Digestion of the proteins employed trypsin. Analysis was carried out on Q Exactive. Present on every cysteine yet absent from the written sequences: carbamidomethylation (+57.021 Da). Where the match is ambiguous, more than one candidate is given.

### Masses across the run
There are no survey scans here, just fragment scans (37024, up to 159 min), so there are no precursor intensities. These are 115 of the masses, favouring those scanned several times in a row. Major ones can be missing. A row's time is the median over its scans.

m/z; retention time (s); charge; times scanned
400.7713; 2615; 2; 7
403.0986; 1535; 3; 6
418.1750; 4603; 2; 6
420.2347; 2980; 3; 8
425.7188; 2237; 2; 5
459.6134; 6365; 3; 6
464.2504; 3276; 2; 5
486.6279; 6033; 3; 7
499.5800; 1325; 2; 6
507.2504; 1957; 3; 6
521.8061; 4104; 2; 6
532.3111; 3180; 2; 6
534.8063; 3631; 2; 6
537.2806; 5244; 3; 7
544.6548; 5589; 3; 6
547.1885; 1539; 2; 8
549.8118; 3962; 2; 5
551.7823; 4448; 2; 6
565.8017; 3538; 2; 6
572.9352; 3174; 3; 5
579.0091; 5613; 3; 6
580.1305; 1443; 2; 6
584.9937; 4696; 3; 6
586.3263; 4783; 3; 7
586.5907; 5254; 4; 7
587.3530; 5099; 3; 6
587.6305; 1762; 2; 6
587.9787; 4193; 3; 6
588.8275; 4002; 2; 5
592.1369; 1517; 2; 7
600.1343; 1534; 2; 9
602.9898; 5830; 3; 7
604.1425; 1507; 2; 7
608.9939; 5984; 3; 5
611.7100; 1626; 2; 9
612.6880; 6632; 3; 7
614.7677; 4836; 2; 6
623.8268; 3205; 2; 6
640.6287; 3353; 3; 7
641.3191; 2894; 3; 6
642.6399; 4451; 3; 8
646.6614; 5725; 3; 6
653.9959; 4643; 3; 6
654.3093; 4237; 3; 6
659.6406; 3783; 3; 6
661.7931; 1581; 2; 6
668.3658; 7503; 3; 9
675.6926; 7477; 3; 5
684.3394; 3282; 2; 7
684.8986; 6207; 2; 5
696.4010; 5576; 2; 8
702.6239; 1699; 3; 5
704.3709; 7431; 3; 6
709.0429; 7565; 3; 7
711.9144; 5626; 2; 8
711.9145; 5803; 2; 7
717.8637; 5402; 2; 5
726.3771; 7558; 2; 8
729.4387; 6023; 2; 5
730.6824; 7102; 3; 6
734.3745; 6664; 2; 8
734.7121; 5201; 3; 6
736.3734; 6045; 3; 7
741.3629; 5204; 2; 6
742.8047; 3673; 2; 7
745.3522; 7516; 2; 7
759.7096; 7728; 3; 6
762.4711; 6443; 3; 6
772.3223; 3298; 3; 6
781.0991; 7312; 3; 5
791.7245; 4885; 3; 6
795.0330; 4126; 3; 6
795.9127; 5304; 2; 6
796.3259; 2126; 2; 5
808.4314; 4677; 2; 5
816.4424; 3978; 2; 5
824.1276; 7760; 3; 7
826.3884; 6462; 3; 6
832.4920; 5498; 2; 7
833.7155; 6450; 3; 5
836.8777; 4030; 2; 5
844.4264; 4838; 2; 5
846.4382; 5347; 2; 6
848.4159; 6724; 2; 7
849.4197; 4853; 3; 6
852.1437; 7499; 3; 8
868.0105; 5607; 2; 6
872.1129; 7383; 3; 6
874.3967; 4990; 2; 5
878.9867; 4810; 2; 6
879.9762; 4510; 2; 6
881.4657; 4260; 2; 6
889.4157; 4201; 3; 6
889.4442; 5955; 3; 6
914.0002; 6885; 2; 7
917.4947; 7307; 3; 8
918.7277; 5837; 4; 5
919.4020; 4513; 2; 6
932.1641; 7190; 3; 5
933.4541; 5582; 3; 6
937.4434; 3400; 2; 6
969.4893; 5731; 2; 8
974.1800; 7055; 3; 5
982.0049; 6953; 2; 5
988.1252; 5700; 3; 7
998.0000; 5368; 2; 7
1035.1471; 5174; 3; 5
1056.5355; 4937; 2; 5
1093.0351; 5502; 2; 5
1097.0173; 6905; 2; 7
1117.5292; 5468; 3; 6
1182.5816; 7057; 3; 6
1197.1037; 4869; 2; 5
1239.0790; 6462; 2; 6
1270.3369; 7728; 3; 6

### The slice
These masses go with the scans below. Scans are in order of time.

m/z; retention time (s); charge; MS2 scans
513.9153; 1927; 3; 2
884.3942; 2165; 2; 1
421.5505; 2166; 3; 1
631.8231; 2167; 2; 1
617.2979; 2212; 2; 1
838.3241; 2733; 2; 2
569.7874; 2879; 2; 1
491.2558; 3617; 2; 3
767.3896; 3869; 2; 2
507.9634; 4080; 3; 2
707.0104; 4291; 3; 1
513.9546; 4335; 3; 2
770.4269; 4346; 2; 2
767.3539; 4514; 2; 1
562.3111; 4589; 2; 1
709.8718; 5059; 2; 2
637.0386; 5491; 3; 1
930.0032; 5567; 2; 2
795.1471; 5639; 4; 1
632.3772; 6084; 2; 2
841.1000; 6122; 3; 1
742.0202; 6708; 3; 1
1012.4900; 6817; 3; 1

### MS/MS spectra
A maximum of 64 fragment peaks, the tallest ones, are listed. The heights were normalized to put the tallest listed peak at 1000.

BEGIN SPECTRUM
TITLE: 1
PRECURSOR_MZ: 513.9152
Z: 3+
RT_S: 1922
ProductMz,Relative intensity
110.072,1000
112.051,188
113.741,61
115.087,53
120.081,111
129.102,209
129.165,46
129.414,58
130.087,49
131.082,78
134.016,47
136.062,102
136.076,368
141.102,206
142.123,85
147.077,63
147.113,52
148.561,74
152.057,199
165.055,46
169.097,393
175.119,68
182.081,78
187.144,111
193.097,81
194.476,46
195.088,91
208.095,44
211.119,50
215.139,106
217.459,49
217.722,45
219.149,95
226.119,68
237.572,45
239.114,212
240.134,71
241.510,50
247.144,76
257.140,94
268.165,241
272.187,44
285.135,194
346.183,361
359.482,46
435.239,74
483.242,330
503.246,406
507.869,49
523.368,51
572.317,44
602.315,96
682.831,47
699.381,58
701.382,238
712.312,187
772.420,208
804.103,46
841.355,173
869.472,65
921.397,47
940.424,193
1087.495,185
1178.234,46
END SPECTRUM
Peak labels: imm(H) = 110.072; imm(F) = 120.081; y1 = 175.119; a2 = 187.144; b2 = 215.139; y3 = 346.183; b4-H2O = 435.239; y4 = 483.242; b6 = 699.381; y7 = 712.312; y8 = 841.355; y9 = 940.424; y10 = 1087.495
Best hit: ITTHFVEGGDHGNR (prob. 99%)

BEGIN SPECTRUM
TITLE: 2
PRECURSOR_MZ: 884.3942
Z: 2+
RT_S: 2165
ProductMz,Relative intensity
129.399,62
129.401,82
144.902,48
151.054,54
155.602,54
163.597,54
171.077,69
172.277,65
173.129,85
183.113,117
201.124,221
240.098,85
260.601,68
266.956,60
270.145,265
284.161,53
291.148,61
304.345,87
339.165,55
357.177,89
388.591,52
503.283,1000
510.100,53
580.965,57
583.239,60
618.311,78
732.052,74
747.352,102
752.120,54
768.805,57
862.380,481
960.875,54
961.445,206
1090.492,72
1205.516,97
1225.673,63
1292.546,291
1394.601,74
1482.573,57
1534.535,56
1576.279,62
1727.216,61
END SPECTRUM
Peak labels: a2 = 173.129; b2-H2O = 183.113; b2 = 201.124; b3-H2O = 270.145; b4-H2O = 357.177; y5 = 503.283; y6 = 618.311; y7 = 747.352; y8 = 862.380; y9 = 961.445; y10 = 1090.492; y11 = 1205.516; y12 = 1292.546
Best hit: LSSSTSDEVDEDPTGTK (prob. 99%)

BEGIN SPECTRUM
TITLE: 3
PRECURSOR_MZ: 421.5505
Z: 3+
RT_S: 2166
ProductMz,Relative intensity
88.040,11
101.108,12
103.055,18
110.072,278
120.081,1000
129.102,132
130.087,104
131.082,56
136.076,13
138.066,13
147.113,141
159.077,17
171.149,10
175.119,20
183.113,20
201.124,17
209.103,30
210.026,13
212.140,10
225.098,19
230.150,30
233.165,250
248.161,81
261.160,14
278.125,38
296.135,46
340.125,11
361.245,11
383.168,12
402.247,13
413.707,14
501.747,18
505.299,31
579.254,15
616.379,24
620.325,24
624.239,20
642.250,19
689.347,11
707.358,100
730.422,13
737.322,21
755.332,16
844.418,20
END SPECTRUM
Peak labels: imm(D) = 88.040; imm(K) = 101.108; imm(H) = 110.072; imm(F) = 120.081; y1-H2O = 129.102; y1-NH3 = 130.087; int. SA-CO = 131.082; y1 = 147.113; int. SA = 159.077; int. IS-H2O = 183.113; int. IS = 201.124; int. AH = 209.103; int. HS = 225.098; y2-H2O = 230.150; a2 = 233.165; y2 = 248.161; b2 = 261.160; int. SAH-H2O = 278.125; int. SAH = 296.135; int. HSD = 340.125; y3 = 361.245; int. SAHS = 383.168; y8-H2O++ = 413.707; y10++ = 501.747; y5 = 505.299; y6 = 620.325; y7-H2O = 689.347; y7 = 707.358; y8 = 844.418
Best hit: FISAHSDGSLTK (prob. 99%)

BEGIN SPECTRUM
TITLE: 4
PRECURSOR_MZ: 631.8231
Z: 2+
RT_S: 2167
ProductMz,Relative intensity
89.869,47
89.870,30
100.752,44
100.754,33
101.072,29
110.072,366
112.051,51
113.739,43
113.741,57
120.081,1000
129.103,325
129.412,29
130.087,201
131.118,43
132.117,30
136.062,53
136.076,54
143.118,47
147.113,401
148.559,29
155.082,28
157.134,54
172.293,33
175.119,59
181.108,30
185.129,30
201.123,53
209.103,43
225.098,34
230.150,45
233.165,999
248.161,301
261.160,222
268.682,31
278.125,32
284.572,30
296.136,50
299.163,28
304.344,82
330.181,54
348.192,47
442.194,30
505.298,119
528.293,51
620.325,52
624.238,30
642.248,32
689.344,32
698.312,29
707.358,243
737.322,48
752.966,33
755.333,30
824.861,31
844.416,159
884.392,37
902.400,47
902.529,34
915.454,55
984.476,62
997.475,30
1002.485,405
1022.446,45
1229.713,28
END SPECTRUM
The same neutral mass as scan 3, in a different charge state and at about the same time. Shared peaks include scan 3's b2, y1, y2, y5, y6, y7 and y8.
Peak labels: imm(H) = 110.072; imm(F) = 120.081; y1-H2O = 129.103; y1-NH3 = 130.087; y1 = 147.113; int. AH-CO = 181.108; int. IS = 201.123; int. AH = 209.103; int. HS = 225.098; y2-H2O = 230.150; a2 = 233.165; y2 = 248.161; b2 = 261.160; int. SAH-H2O = 278.125; int. SAH = 296.136; b3-H2O = 330.181; b3 = 348.192; y5 = 505.298; y6 = 620.325; y7-H2O = 689.344; y7 = 707.358; y8 = 844.416; b9-H2O = 884.392; b9 = 902.400; y9 = 915.454; y10-H2O = 984.476; b10-H2O = 997.475; y10 = 1002.485
Best hit: FISAHSDGSLTK (prob. 99%)

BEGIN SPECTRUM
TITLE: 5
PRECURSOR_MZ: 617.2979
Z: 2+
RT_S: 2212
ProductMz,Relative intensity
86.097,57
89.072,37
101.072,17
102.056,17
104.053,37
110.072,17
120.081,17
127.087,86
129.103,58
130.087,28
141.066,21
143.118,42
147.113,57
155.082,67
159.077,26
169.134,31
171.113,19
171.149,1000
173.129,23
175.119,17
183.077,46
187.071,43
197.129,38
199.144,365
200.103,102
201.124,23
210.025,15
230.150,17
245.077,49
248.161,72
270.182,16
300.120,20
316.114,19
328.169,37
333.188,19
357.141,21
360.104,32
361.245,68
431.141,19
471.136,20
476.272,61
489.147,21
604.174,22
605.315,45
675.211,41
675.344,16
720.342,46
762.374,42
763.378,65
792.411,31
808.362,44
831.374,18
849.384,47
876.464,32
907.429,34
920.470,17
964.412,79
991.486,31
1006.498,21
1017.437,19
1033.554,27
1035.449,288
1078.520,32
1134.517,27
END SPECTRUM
Peak labels: imm(L/I) = 86.097; imm(E) = 102.056; y1-H2O = 129.103; y1-NH3 = 130.087; int. VA-CO = 143.118; y1 = 147.113; int. AD-CO = 159.077; int. VA = 171.113; a2 = 171.149; int. AD = 187.071; b2 = 199.144; y2-H2O = 230.150; int. DE = 245.077; y2 = 248.161; b3 = 270.182; int. ADE = 316.114; int. DED = 360.104; y3 = 361.245; int. ADED = 431.141; y4 = 476.272; int. DEDE = 489.147; y5 = 605.315; y6 = 720.342; y7-H2O = 831.374; y7 = 849.384; y8 = 964.412; y9-H2O = 1017.437; y9 = 1035.449; y10 = 1134.517
Best hit: VVADEDEDLTK (prob. 99%)
Likely interfering peptide: MPVVSNSACAAK [z=2] - b3 = 328.169; y8 = 808.362; y9 = 907.429; y10 = 1006.498

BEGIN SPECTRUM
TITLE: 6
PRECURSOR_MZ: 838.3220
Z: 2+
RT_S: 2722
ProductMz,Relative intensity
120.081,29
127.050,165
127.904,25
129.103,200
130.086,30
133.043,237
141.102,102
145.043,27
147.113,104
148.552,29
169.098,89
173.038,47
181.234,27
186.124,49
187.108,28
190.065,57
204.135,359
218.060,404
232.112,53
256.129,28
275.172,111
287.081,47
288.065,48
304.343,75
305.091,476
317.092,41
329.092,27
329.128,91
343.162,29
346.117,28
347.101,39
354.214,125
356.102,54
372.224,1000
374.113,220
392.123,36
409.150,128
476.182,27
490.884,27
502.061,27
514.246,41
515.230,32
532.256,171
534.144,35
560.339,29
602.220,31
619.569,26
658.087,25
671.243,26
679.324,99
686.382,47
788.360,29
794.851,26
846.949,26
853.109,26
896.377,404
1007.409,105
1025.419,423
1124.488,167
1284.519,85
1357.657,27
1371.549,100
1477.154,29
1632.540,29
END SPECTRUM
Peak labels: imm(F) = 120.081; y1-H2O = 129.103; y1-NH3 = 130.086; a1 = 133.043; int. PA-CO = 141.102; y1 = 147.113; int. PA = 169.098; y2-H2O = 186.124; y2-NH3 = 187.108; a2 = 190.065; y2 = 204.135; b2 = 218.060; y3 = 275.172; b3-H2O = 287.081; b3 = 305.091; int. EGC-H2O = 329.092; int. CPA = 329.128; int. EGC = 347.101; y4-H2O = 354.214; y4 = 372.224; b4-H2O = 374.113; b4 = 392.123; int. SCVE = 476.182; y5-NH3 = 515.230; y5 = 532.256; b5-H2O = 534.144; y6 = 679.324; y8 = 896.377; y9-H2O = 1007.409; y9 = 1025.419; y10 = 1124.488; y11 = 1284.519; y12 = 1371.549
Best hit: CGSSCVEGCFCPAGK (prob. 99%)

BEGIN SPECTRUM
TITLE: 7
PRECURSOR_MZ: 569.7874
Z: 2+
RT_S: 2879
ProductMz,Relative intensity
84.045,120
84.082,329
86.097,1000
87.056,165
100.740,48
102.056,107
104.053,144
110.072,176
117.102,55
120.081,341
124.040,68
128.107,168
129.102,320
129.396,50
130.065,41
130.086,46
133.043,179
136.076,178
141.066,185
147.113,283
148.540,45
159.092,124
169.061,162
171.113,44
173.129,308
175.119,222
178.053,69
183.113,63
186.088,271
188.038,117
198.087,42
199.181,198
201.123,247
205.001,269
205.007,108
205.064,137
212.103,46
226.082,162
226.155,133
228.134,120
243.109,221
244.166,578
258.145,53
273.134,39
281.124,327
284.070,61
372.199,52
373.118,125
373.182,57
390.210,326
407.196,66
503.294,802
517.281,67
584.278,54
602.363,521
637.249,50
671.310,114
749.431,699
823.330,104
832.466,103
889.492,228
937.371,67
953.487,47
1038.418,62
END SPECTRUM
Peak labels: imm(L/I) = 86.097; imm(N) = 87.056; imm(M) = 104.053; imm(F) = 120.081; b2-NH3 = 169.061; y1 = 175.119; b2 = 186.088; int. GM(+15.99) = 205.064; b3-NH3 = 226.082; int. IN = 228.134; b3 = 243.109; y3-H2O = 372.199; b4-NH3 = 373.118; y3-NH3 = 373.182; y3 = 390.210; y4 = 503.294; y5 = 602.363; y6 = 749.431; y7-CH4SO = 832.466; y8-CH4SO = 889.492; y8 = 953.487
Best hit: ANGM(+15.99)FVINTR (prob. 99%)

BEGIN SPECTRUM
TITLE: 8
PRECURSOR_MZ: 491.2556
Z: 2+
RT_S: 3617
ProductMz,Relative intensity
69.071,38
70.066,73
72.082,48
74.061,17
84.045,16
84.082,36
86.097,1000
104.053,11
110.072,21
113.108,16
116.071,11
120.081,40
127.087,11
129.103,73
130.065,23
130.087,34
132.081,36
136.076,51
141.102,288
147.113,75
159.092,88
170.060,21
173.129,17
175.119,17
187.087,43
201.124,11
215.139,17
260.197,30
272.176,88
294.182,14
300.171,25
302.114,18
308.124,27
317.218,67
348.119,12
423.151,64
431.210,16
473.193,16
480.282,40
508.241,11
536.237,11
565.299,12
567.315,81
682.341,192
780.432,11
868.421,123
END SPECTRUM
Peak labels: imm(K-NH3) = 84.082; imm(L/I) = 86.097; y1-H2O = 129.103; y1-NH3 = 130.087; imm(Y) = 136.076; y1 = 147.113; imm(W) = 159.092; y2 = 260.197; a2 = 272.176; b2 = 300.171; int. WD = 302.114; int. SYG = 308.124; y3 = 317.218; int. DSYG = 423.151; y4 = 480.282; y5 = 567.315; y6 = 682.341; y7 = 868.421
Best hit: IWDSYGLK (prob. 99%)

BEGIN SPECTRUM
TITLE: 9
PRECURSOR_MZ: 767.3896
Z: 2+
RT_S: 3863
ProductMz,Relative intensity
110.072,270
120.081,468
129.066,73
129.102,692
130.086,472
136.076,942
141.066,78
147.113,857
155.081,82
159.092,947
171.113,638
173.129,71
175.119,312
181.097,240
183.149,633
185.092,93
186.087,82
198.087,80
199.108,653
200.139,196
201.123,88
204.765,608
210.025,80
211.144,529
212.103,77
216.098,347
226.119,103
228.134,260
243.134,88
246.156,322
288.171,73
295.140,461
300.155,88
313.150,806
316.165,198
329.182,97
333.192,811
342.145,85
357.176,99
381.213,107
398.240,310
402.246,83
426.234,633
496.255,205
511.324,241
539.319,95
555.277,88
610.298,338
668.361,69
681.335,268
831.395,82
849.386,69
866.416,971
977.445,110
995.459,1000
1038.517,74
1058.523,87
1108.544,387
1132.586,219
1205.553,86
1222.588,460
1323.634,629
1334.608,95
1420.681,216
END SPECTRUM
Peak labels: y1-H2O = 129.102; y1-NH3 = 130.086; imm(Y) = 136.076; y1 = 147.113; imm(W) = 159.092; int. PT-CO = 171.113; int. PT-H2O = 181.097; a2 = 183.149; int. GQ = 186.087; int. TN-H2O = 198.087; int. PT = 199.108; int. NL-CO = 200.139; b2 = 211.144; int. TN = 216.098; int. NL = 228.134; int. LE = 243.134; int. PTN-H2O = 295.140; int. LEG = 300.155; int. PTN = 313.150; y2-NH3 = 316.165; int. TNL = 329.182; y2 = 333.192; int. NLE = 357.176; a4 = 398.240; b4 = 426.234; y3 = 496.255; a5 = 511.324; b5 = 539.319; int. PTNLE = 555.277; y4 = 610.298; b6 = 668.361; y5 = 681.335; y7-NH3 = 849.386; y7 = 866.416; y8-H2O = 977.445; y8 = 995.459; b10 = 1038.517; y9 = 1108.544; y10-NH3 = 1205.553; y10 = 1222.588; y11 = 1323.634; y12 = 1420.681
Best hit: IPTNLEGQANYWK (prob. 99%)

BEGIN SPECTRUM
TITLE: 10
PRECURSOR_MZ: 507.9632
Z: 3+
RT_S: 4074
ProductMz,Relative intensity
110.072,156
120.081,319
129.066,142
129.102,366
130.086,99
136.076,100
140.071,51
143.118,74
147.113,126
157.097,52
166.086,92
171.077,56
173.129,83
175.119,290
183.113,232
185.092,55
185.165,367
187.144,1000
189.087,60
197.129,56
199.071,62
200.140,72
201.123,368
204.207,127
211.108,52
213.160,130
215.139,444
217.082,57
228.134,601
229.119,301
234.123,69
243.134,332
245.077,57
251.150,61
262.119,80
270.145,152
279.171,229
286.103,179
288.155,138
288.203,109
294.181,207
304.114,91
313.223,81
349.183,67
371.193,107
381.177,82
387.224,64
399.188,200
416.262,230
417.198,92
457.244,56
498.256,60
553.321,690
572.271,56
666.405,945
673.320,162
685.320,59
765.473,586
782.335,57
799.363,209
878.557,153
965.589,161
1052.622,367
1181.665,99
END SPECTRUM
Peak labels: imm(H) = 110.072; b2 = 129.066; y1 = 175.119; a3 = 200.140; b3 = 228.134; int. SSL-H2O = 270.145; int. ESS-H2O = 286.103; int. SSL = 288.155; y2 = 288.203; int. ESS = 304.114; int. SSLV = 387.224; y3 = 416.262; int. IESS = 417.198; y4 = 553.321; y5 = 666.405; y6 = 765.473; y7 = 878.557; y8 = 965.589; y9 = 1052.622; y10 = 1181.665
Best hit: AGVIESSLVLHQLR (prob. 99%)

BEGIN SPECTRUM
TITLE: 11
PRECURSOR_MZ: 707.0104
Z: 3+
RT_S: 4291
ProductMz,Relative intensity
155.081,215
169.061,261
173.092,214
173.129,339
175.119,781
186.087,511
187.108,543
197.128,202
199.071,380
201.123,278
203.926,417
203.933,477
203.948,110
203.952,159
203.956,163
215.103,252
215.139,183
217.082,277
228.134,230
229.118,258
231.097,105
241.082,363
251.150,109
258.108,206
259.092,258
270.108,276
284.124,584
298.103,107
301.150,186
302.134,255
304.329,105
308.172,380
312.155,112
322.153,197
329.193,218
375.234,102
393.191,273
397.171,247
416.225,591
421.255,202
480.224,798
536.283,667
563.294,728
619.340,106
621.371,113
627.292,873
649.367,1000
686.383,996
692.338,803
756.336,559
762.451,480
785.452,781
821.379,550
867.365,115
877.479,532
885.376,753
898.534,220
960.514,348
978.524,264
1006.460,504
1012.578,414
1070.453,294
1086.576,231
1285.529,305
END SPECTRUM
Peak labels: y1 = 175.119; b3 = 308.172; y2 = 322.153; y3-CH4SO = 329.193; y3 = 393.191; y4-CH4SO = 416.225; b4 = 421.255; y4 = 480.224; b5 = 536.283; y5-CH4SO = 563.294; a6 = 621.371; y5 = 627.292; b6 = 649.367; y6-CH4SO = 692.338; y6 = 756.336; b7 = 762.451; y7-CH4SO = 821.379; y7-H2O = 867.365; b8 = 877.479; y7 = 885.376; b9-H2O = 960.514; b9 = 978.524; y9-CH4SO = 1006.460; y9 = 1070.453
Best hit: VAHLDILDTAGQEEFSAM(+15.99)R (prob. 99%)

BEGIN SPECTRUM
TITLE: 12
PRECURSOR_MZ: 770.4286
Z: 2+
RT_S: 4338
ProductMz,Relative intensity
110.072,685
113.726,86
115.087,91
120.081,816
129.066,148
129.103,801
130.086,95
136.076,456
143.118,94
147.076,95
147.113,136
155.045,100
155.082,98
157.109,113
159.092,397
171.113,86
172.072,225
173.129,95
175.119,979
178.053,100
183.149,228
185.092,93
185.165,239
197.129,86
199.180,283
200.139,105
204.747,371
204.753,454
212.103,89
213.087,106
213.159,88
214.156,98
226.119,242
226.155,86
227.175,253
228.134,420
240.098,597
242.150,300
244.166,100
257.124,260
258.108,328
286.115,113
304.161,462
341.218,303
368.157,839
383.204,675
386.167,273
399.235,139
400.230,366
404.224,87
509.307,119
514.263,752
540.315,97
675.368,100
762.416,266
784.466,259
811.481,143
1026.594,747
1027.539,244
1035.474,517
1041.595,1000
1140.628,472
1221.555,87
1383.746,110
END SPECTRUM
Peak labels: y1-H2O = 157.109; y1 = 175.119; y3-NH3 = 383.204; b3 = 399.235; y3 = 400.230; b4 = 514.263; y7 = 784.466; y9 = 1026.594; b9 = 1027.539; b10 = 1140.628; y12 = 1383.746
Best hit: RLEDLESALIPQR (prob. 99%)

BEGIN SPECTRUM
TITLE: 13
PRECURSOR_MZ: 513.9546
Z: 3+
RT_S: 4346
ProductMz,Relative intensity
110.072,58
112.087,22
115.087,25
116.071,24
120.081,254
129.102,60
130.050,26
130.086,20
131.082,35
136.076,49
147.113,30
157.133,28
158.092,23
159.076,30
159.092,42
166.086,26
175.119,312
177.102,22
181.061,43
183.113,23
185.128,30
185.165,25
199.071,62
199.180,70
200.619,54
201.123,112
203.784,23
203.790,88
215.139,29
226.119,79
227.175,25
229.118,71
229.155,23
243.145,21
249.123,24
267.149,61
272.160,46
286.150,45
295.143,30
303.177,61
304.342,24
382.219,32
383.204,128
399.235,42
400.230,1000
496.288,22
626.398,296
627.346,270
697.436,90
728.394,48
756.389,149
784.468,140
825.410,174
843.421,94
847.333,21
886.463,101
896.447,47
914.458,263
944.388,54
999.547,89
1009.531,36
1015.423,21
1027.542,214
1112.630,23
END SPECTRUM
Same neutral mass as scan 12, in a different charge state and at about the same time. Recurring here: scan 12's b3, b9, y1, y3 and y7.
Peak labels: imm(R-NH3) = 112.087; int. SA-CO = 131.082; int. AL-CO = 157.133; y1-NH3 = 158.092; int. SA = 159.076; y1 = 175.119; int. AL = 185.128; int. LI-CO = 199.180; y3++ = 200.619; int. DL-CO = 201.123; int. PQ = 226.119; int. LI = 227.175; int. DL = 229.118; b4-NH3++ = 249.123; int. SAL = 272.160; y2-NH3 = 286.150; y2 = 303.177; y3-H2O = 382.219; y3-NH3 = 383.204; b3 = 399.235; y3 = 400.230; y4-NH3 = 496.288; y5 = 626.398; b5 = 627.346; y6 = 697.436; a6 = 728.394; b6 = 756.389; y7 = 784.468; b7-H2O = 825.410; b7 = 843.421; a8 = 886.463; b8-H2O = 896.447; b8 = 914.458; a9 = 999.547; b9-H2O = 1009.531; b9 = 1027.542
Best hit: RLEDLESALIPQR (prob. 99%)

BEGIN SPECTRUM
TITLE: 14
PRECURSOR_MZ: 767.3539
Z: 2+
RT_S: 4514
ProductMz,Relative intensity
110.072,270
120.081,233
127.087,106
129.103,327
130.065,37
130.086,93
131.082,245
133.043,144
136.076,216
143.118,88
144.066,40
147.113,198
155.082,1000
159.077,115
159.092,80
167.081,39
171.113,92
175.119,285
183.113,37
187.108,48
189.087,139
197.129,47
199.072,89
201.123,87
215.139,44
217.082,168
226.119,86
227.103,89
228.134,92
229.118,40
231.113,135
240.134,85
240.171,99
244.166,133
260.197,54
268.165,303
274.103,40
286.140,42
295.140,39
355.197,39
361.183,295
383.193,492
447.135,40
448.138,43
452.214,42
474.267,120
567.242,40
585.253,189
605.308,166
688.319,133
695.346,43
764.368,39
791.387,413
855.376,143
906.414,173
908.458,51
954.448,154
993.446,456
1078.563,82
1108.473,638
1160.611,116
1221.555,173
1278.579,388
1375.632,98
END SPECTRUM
Peak labels: a2 = 131.082; b2 = 159.077; imm(W) = 159.092; y1 = 175.119; int. APG = 226.119; a3 = 228.134; int. PGL = 268.165; int. GLD = 286.140; b4-H2O = 295.140; y3 = 361.183; int. PGLD = 383.193; y4 = 474.267; int. PGLDSD = 585.253; y5 = 605.308; y12++ = 688.319; y6 = 791.387; y7 = 906.414; y8 = 993.446; y9 = 1108.473; y10 = 1221.555; y11 = 1278.579; y12 = 1375.632
Best hit: SAPGLDSDWMIGER (prob. 99%)

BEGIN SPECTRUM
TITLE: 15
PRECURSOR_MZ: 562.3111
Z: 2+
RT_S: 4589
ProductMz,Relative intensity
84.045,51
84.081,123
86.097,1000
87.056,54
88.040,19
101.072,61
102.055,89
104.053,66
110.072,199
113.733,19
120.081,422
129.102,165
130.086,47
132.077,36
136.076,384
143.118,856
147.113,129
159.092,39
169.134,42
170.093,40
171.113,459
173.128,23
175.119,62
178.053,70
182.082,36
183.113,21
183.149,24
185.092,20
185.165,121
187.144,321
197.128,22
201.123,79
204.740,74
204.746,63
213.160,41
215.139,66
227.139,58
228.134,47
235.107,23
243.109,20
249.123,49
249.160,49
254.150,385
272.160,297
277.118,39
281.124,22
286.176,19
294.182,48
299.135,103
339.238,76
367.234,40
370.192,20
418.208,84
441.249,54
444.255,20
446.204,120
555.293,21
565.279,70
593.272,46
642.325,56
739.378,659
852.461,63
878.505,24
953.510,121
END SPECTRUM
Peak labels: imm(K-NH3) = 84.081; imm(L/I) = 86.097; imm(N) = 87.056; imm(F) = 120.081; y1-H2O = 129.102; y1-NH3 = 130.086; a2 = 143.118; y1 = 147.113; b2 = 171.113; int. VT-CO = 173.128; int. VT-H2O = 183.113; int. PS = 185.092; int. TL-CO = 187.144; int. TL-H2O = 197.128; int. VT = 201.123; int. TL = 215.139; b3-H2O = 254.150; b3 = 272.160; int. PSN-H2O = 281.124; y2 = 294.182; int. PSN = 299.135; b4-H2O = 367.234; y6++ = 370.192; y3 = 441.249; int. PSNF = 446.204; y4 = 555.293; int. PSNFF = 593.272; y5 = 642.325; y6 = 739.378; y7 = 852.461; y8 = 953.510
Best hit: AVTLPSNFFK (prob. 99%)

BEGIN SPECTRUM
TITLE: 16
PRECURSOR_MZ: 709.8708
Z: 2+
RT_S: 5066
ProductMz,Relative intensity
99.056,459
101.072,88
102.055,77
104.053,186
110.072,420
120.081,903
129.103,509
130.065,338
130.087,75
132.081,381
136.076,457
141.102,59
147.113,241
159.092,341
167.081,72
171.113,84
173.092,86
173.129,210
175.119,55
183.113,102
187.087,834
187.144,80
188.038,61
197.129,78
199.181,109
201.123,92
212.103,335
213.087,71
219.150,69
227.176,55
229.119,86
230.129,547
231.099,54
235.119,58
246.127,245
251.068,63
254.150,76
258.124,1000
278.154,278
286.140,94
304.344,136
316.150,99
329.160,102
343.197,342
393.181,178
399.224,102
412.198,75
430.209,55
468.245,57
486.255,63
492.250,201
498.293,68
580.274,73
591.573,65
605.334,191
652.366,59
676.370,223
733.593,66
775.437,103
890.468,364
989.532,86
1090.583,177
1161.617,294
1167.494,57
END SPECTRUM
Peak labels: imm(M) = 104.053; y1-H2O = 129.103; y1-NH3 = 130.087; y1 = 147.113; imm(W) = 159.092; a2 = 230.129; b2 = 258.124; y2 = 278.154; int. DVA = 286.140; int. TVD = 316.150; b3 = 329.160; y3 = 393.181; int. DVAL = 399.224; b4-H2O = 412.198; b4 = 430.209; y4 = 492.250; y5 = 605.334; y6 = 676.370; y7 = 775.437; y8 = 890.468; y9 = 989.532; y10 = 1090.583; y11 = 1161.617
Best hit: AWATVDVALVDMK (prob. 99%)

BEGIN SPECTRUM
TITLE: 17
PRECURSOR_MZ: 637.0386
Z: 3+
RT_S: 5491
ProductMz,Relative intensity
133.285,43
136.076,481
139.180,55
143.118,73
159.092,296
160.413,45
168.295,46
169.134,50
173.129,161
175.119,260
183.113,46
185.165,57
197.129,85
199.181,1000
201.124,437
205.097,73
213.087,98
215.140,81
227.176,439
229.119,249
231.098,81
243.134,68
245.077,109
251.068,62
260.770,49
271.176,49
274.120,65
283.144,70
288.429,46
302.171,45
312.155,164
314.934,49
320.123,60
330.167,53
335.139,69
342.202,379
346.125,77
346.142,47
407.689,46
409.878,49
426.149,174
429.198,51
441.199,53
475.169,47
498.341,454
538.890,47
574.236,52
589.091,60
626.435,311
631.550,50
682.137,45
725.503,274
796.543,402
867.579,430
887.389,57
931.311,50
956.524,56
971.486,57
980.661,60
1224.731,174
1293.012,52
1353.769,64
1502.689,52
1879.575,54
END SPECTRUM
Peak labels: y1 = 175.119; int. LT-H2O = 197.129; a2 = 199.181; int. LD-CO = 201.124; int. TE-H2O = 213.087; int. LT = 215.140; b2 = 227.176; int. LD = 229.119; int. TE = 231.098; int. EL = 243.134; int. ED = 245.077; y2-NH3 = 271.176; int. DLT-H2O = 312.155; int. DLT = 330.167; b3 = 342.202; int. TED = 346.125; int. DELA = 429.198; int. TEDE = 475.169; y4 = 498.341; y5 = 626.435; y6 = 725.503; y7 = 796.543; y8 = 867.579; y9 = 980.661; y11 = 1224.731; y12 = 1353.769
Best hit: ILDLTEDELAAVKPLLR (prob. 99%)

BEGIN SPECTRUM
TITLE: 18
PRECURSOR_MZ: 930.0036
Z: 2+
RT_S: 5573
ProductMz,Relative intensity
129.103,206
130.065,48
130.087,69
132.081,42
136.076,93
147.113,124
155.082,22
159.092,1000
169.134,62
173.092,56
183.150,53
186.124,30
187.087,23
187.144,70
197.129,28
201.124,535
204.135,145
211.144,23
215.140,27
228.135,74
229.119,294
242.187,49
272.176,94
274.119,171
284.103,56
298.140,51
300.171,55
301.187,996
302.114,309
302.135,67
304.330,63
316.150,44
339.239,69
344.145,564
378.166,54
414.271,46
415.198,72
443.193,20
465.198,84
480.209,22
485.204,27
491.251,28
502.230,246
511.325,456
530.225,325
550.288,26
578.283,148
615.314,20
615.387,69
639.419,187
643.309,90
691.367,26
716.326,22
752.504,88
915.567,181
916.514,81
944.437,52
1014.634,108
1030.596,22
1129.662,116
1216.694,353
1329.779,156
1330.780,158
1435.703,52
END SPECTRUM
Peak labels: y1-H2O = 129.103; y1-NH3 = 130.087; imm(Y) = 136.076; y1 = 147.113; int. PG = 155.082; imm(W) = 159.092; int. PL-CO = 183.150; y2-H2O = 186.124; a2 = 201.124; y2 = 204.135; int. PL = 211.144; b2 = 229.119; int. LK = 242.187; int. WL-CO = 272.176; int. DW-CO = 274.119; int. WL = 300.171; y3 = 301.187; int. DW = 302.114; int. SDV = 302.135; a3 = 316.150; int. LKP = 339.239; b3 = 344.145; int. DVY = 378.166; y4 = 414.271; int. IDW = 415.198; int. SDVY = 465.198; int. DVYL = 491.251; a4 = 502.230; y5 = 511.325; b4 = 530.225; a5 = 615.314; y6 = 639.419; b5 = 643.309; y7 = 752.504; y8 = 915.567; b8 = 944.437; y9 = 1014.634; y10 = 1129.662; y11 = 1216.694; y12 = 1329.779; y12 13C = 1330.780
Best hit: DIDWLSDVYLKPLPGK (prob. 75%)

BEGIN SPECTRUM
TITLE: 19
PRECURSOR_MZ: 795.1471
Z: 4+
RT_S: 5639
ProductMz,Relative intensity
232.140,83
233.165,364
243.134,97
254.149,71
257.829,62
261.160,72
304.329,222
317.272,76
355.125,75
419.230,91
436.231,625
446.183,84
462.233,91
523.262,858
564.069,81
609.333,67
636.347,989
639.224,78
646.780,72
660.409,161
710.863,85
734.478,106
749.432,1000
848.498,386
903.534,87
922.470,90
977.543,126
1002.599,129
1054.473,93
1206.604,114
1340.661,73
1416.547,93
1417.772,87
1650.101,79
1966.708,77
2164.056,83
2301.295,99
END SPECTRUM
Peak labels: y2 = 232.140; int. FI-CO = 233.165; int. IE = 243.134; int. FI = 261.160; int. TAFV = 419.230; y4 = 436.231; y5 = 523.262; y6 = 636.347; b6 = 660.409; y7 = 749.432; y8 = 848.498; y9 = 977.543; y11 = 1206.604
Best hit: KITAFVPHDGCLNFIEENDEVLISGFGR (prob. 90%)

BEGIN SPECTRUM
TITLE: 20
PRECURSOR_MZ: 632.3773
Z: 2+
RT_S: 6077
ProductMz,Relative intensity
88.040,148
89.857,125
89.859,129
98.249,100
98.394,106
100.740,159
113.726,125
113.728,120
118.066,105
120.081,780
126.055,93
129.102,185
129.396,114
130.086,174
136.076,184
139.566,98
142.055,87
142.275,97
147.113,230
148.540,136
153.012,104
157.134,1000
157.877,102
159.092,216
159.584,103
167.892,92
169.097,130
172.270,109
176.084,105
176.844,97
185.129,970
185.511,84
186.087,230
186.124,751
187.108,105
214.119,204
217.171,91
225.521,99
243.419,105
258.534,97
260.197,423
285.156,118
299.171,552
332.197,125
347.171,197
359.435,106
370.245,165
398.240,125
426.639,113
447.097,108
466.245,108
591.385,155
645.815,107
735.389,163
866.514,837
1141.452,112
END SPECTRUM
Peak labels: imm(F) = 120.081; y1-H2O = 129.102; y1-NH3 = 130.086; y1 = 147.113; a2 = 157.134; b2 = 185.129; int. AN = 186.087; int. NV-CO = 186.124; int. NV = 214.119; y2 = 260.197; int. ANV = 285.156; b3 = 299.171; int. AFL = 332.197; int. FQA = 347.171; a4 = 370.245; b4 = 398.240; y5 = 591.385; y7 = 866.514
Best hit: IANVFQAFLLK (prob. 99%)

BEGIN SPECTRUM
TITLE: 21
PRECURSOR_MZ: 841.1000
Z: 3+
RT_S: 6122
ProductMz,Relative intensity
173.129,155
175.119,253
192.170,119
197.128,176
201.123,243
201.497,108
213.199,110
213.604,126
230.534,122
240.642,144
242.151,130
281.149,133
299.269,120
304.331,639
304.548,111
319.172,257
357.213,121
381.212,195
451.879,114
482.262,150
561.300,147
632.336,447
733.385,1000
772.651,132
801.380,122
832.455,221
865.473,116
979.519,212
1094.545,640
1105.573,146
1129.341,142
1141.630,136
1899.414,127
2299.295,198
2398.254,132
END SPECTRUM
Peak labels: int. VT-CO = 173.129; y1 = 175.119; int. VT = 201.123; b2 = 242.151; y5++ = 281.149; y3 = 319.172; b4-NH3 = 381.212; y5 = 561.300; y6 = 632.336; y7 = 733.385; y8 = 832.455; y9 = 979.519; y10 = 1094.545
Best hit: QLGVMVLDQSQNLDFVTAIESGR as its M+1 isotope (prob. 90%)

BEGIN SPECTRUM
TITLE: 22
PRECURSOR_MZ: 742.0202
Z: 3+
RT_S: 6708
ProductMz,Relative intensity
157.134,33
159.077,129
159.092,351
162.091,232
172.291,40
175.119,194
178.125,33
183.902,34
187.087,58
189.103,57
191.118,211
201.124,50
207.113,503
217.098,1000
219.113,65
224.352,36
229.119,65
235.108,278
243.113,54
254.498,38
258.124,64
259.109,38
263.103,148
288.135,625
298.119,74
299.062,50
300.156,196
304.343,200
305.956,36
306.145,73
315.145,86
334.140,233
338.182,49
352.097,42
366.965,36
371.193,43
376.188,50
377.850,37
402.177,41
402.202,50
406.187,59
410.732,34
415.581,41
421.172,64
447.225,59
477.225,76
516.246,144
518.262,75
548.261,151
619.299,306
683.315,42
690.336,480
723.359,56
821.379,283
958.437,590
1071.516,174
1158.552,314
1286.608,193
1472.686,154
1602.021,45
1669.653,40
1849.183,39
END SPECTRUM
Peak labels: int. SA = 159.077; imm(W) = 159.092; y1 = 175.119; int. AF-CO = 191.118; int. SL = 201.124; a2 = 207.113; b2-H2O = 217.098; int. AF = 219.113; int. DL = 229.119; b2 = 235.108; int. AW = 258.124; int. FD = 263.103; b3-H2O = 288.135; int. DLA = 300.156; b3 = 306.145; int. WQ = 315.145; int. AFD = 334.140; int. SLH = 338.182; int. FDL = 376.188; int. WQS = 402.177; y3 = 406.187; int. SAFD = 421.172; int. AFDL = 447.225; y4 = 477.225; y5 = 548.261; y6 = 619.299; y7 = 690.336; y8 = 821.379; y9 = 958.437; y10 = 1071.516; y11 = 1158.552; y12 = 1286.608; y13 = 1472.686
Best hit: FSAFDLAWQSLHMAAAAACR (prob. 99%)

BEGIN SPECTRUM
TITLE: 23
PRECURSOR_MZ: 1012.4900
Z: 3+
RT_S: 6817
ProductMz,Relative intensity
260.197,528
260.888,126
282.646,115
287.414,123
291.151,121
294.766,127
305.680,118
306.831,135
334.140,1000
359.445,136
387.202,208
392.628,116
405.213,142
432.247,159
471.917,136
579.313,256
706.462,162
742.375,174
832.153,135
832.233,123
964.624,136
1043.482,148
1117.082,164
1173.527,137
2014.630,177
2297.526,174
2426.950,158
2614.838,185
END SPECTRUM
Peak labels: y2 = 260.197; b3 = 334.140; y4 = 432.247; y5 = 579.313; y6 = 742.375; y8 = 1043.482
Best hit: EGFVPSNYLALQQTLEAEDWYFGDIK as its M+2 isotope (prob. 55%)

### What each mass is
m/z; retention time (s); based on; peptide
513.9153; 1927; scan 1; ITTHFVEGGDHGNR
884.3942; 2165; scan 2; LSSSTSDEVDEDPTGTK
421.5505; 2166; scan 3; FISAHSDGSLTK
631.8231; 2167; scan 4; FISAHSDGSLTK
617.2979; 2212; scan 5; VVADEDEDLTK
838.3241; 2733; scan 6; CGSSCVEGCFCPAGK
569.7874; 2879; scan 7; ANGM(+15.99)FVINTR
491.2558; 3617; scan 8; IWDSYGLK
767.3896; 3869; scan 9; IPTNLEGQANYWK
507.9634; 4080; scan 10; AGVIESSLVLHQLR
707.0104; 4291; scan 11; VAHLDILDTAGQEEFSAM(+15.99)R
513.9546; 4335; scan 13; RLEDLESALIPQR
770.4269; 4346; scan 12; RLEDLESALIPQR
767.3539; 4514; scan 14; SAPGLDSDWMIGER
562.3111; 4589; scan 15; AVTLPSNFFK
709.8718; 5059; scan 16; AWATVDVALVDMK
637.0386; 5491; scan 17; ILDLTEDELAAVKPLLR
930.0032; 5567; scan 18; DIDWLSDVYLKPLPGK (uncertain)
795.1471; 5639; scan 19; KITAFVPHDGCLNFIEENDEVLISGFGR
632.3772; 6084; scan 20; IANVFQAFLLK
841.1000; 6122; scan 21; QLGVMVLDQSQNLDFVTAIESGR as its M+1 isotope
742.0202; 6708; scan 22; FSAFDLAWQSLHMAAAAACR
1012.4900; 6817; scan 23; EGFVPSNYLALQQTLEAEDWYFGDIK as its M+2 isotope (uncertain)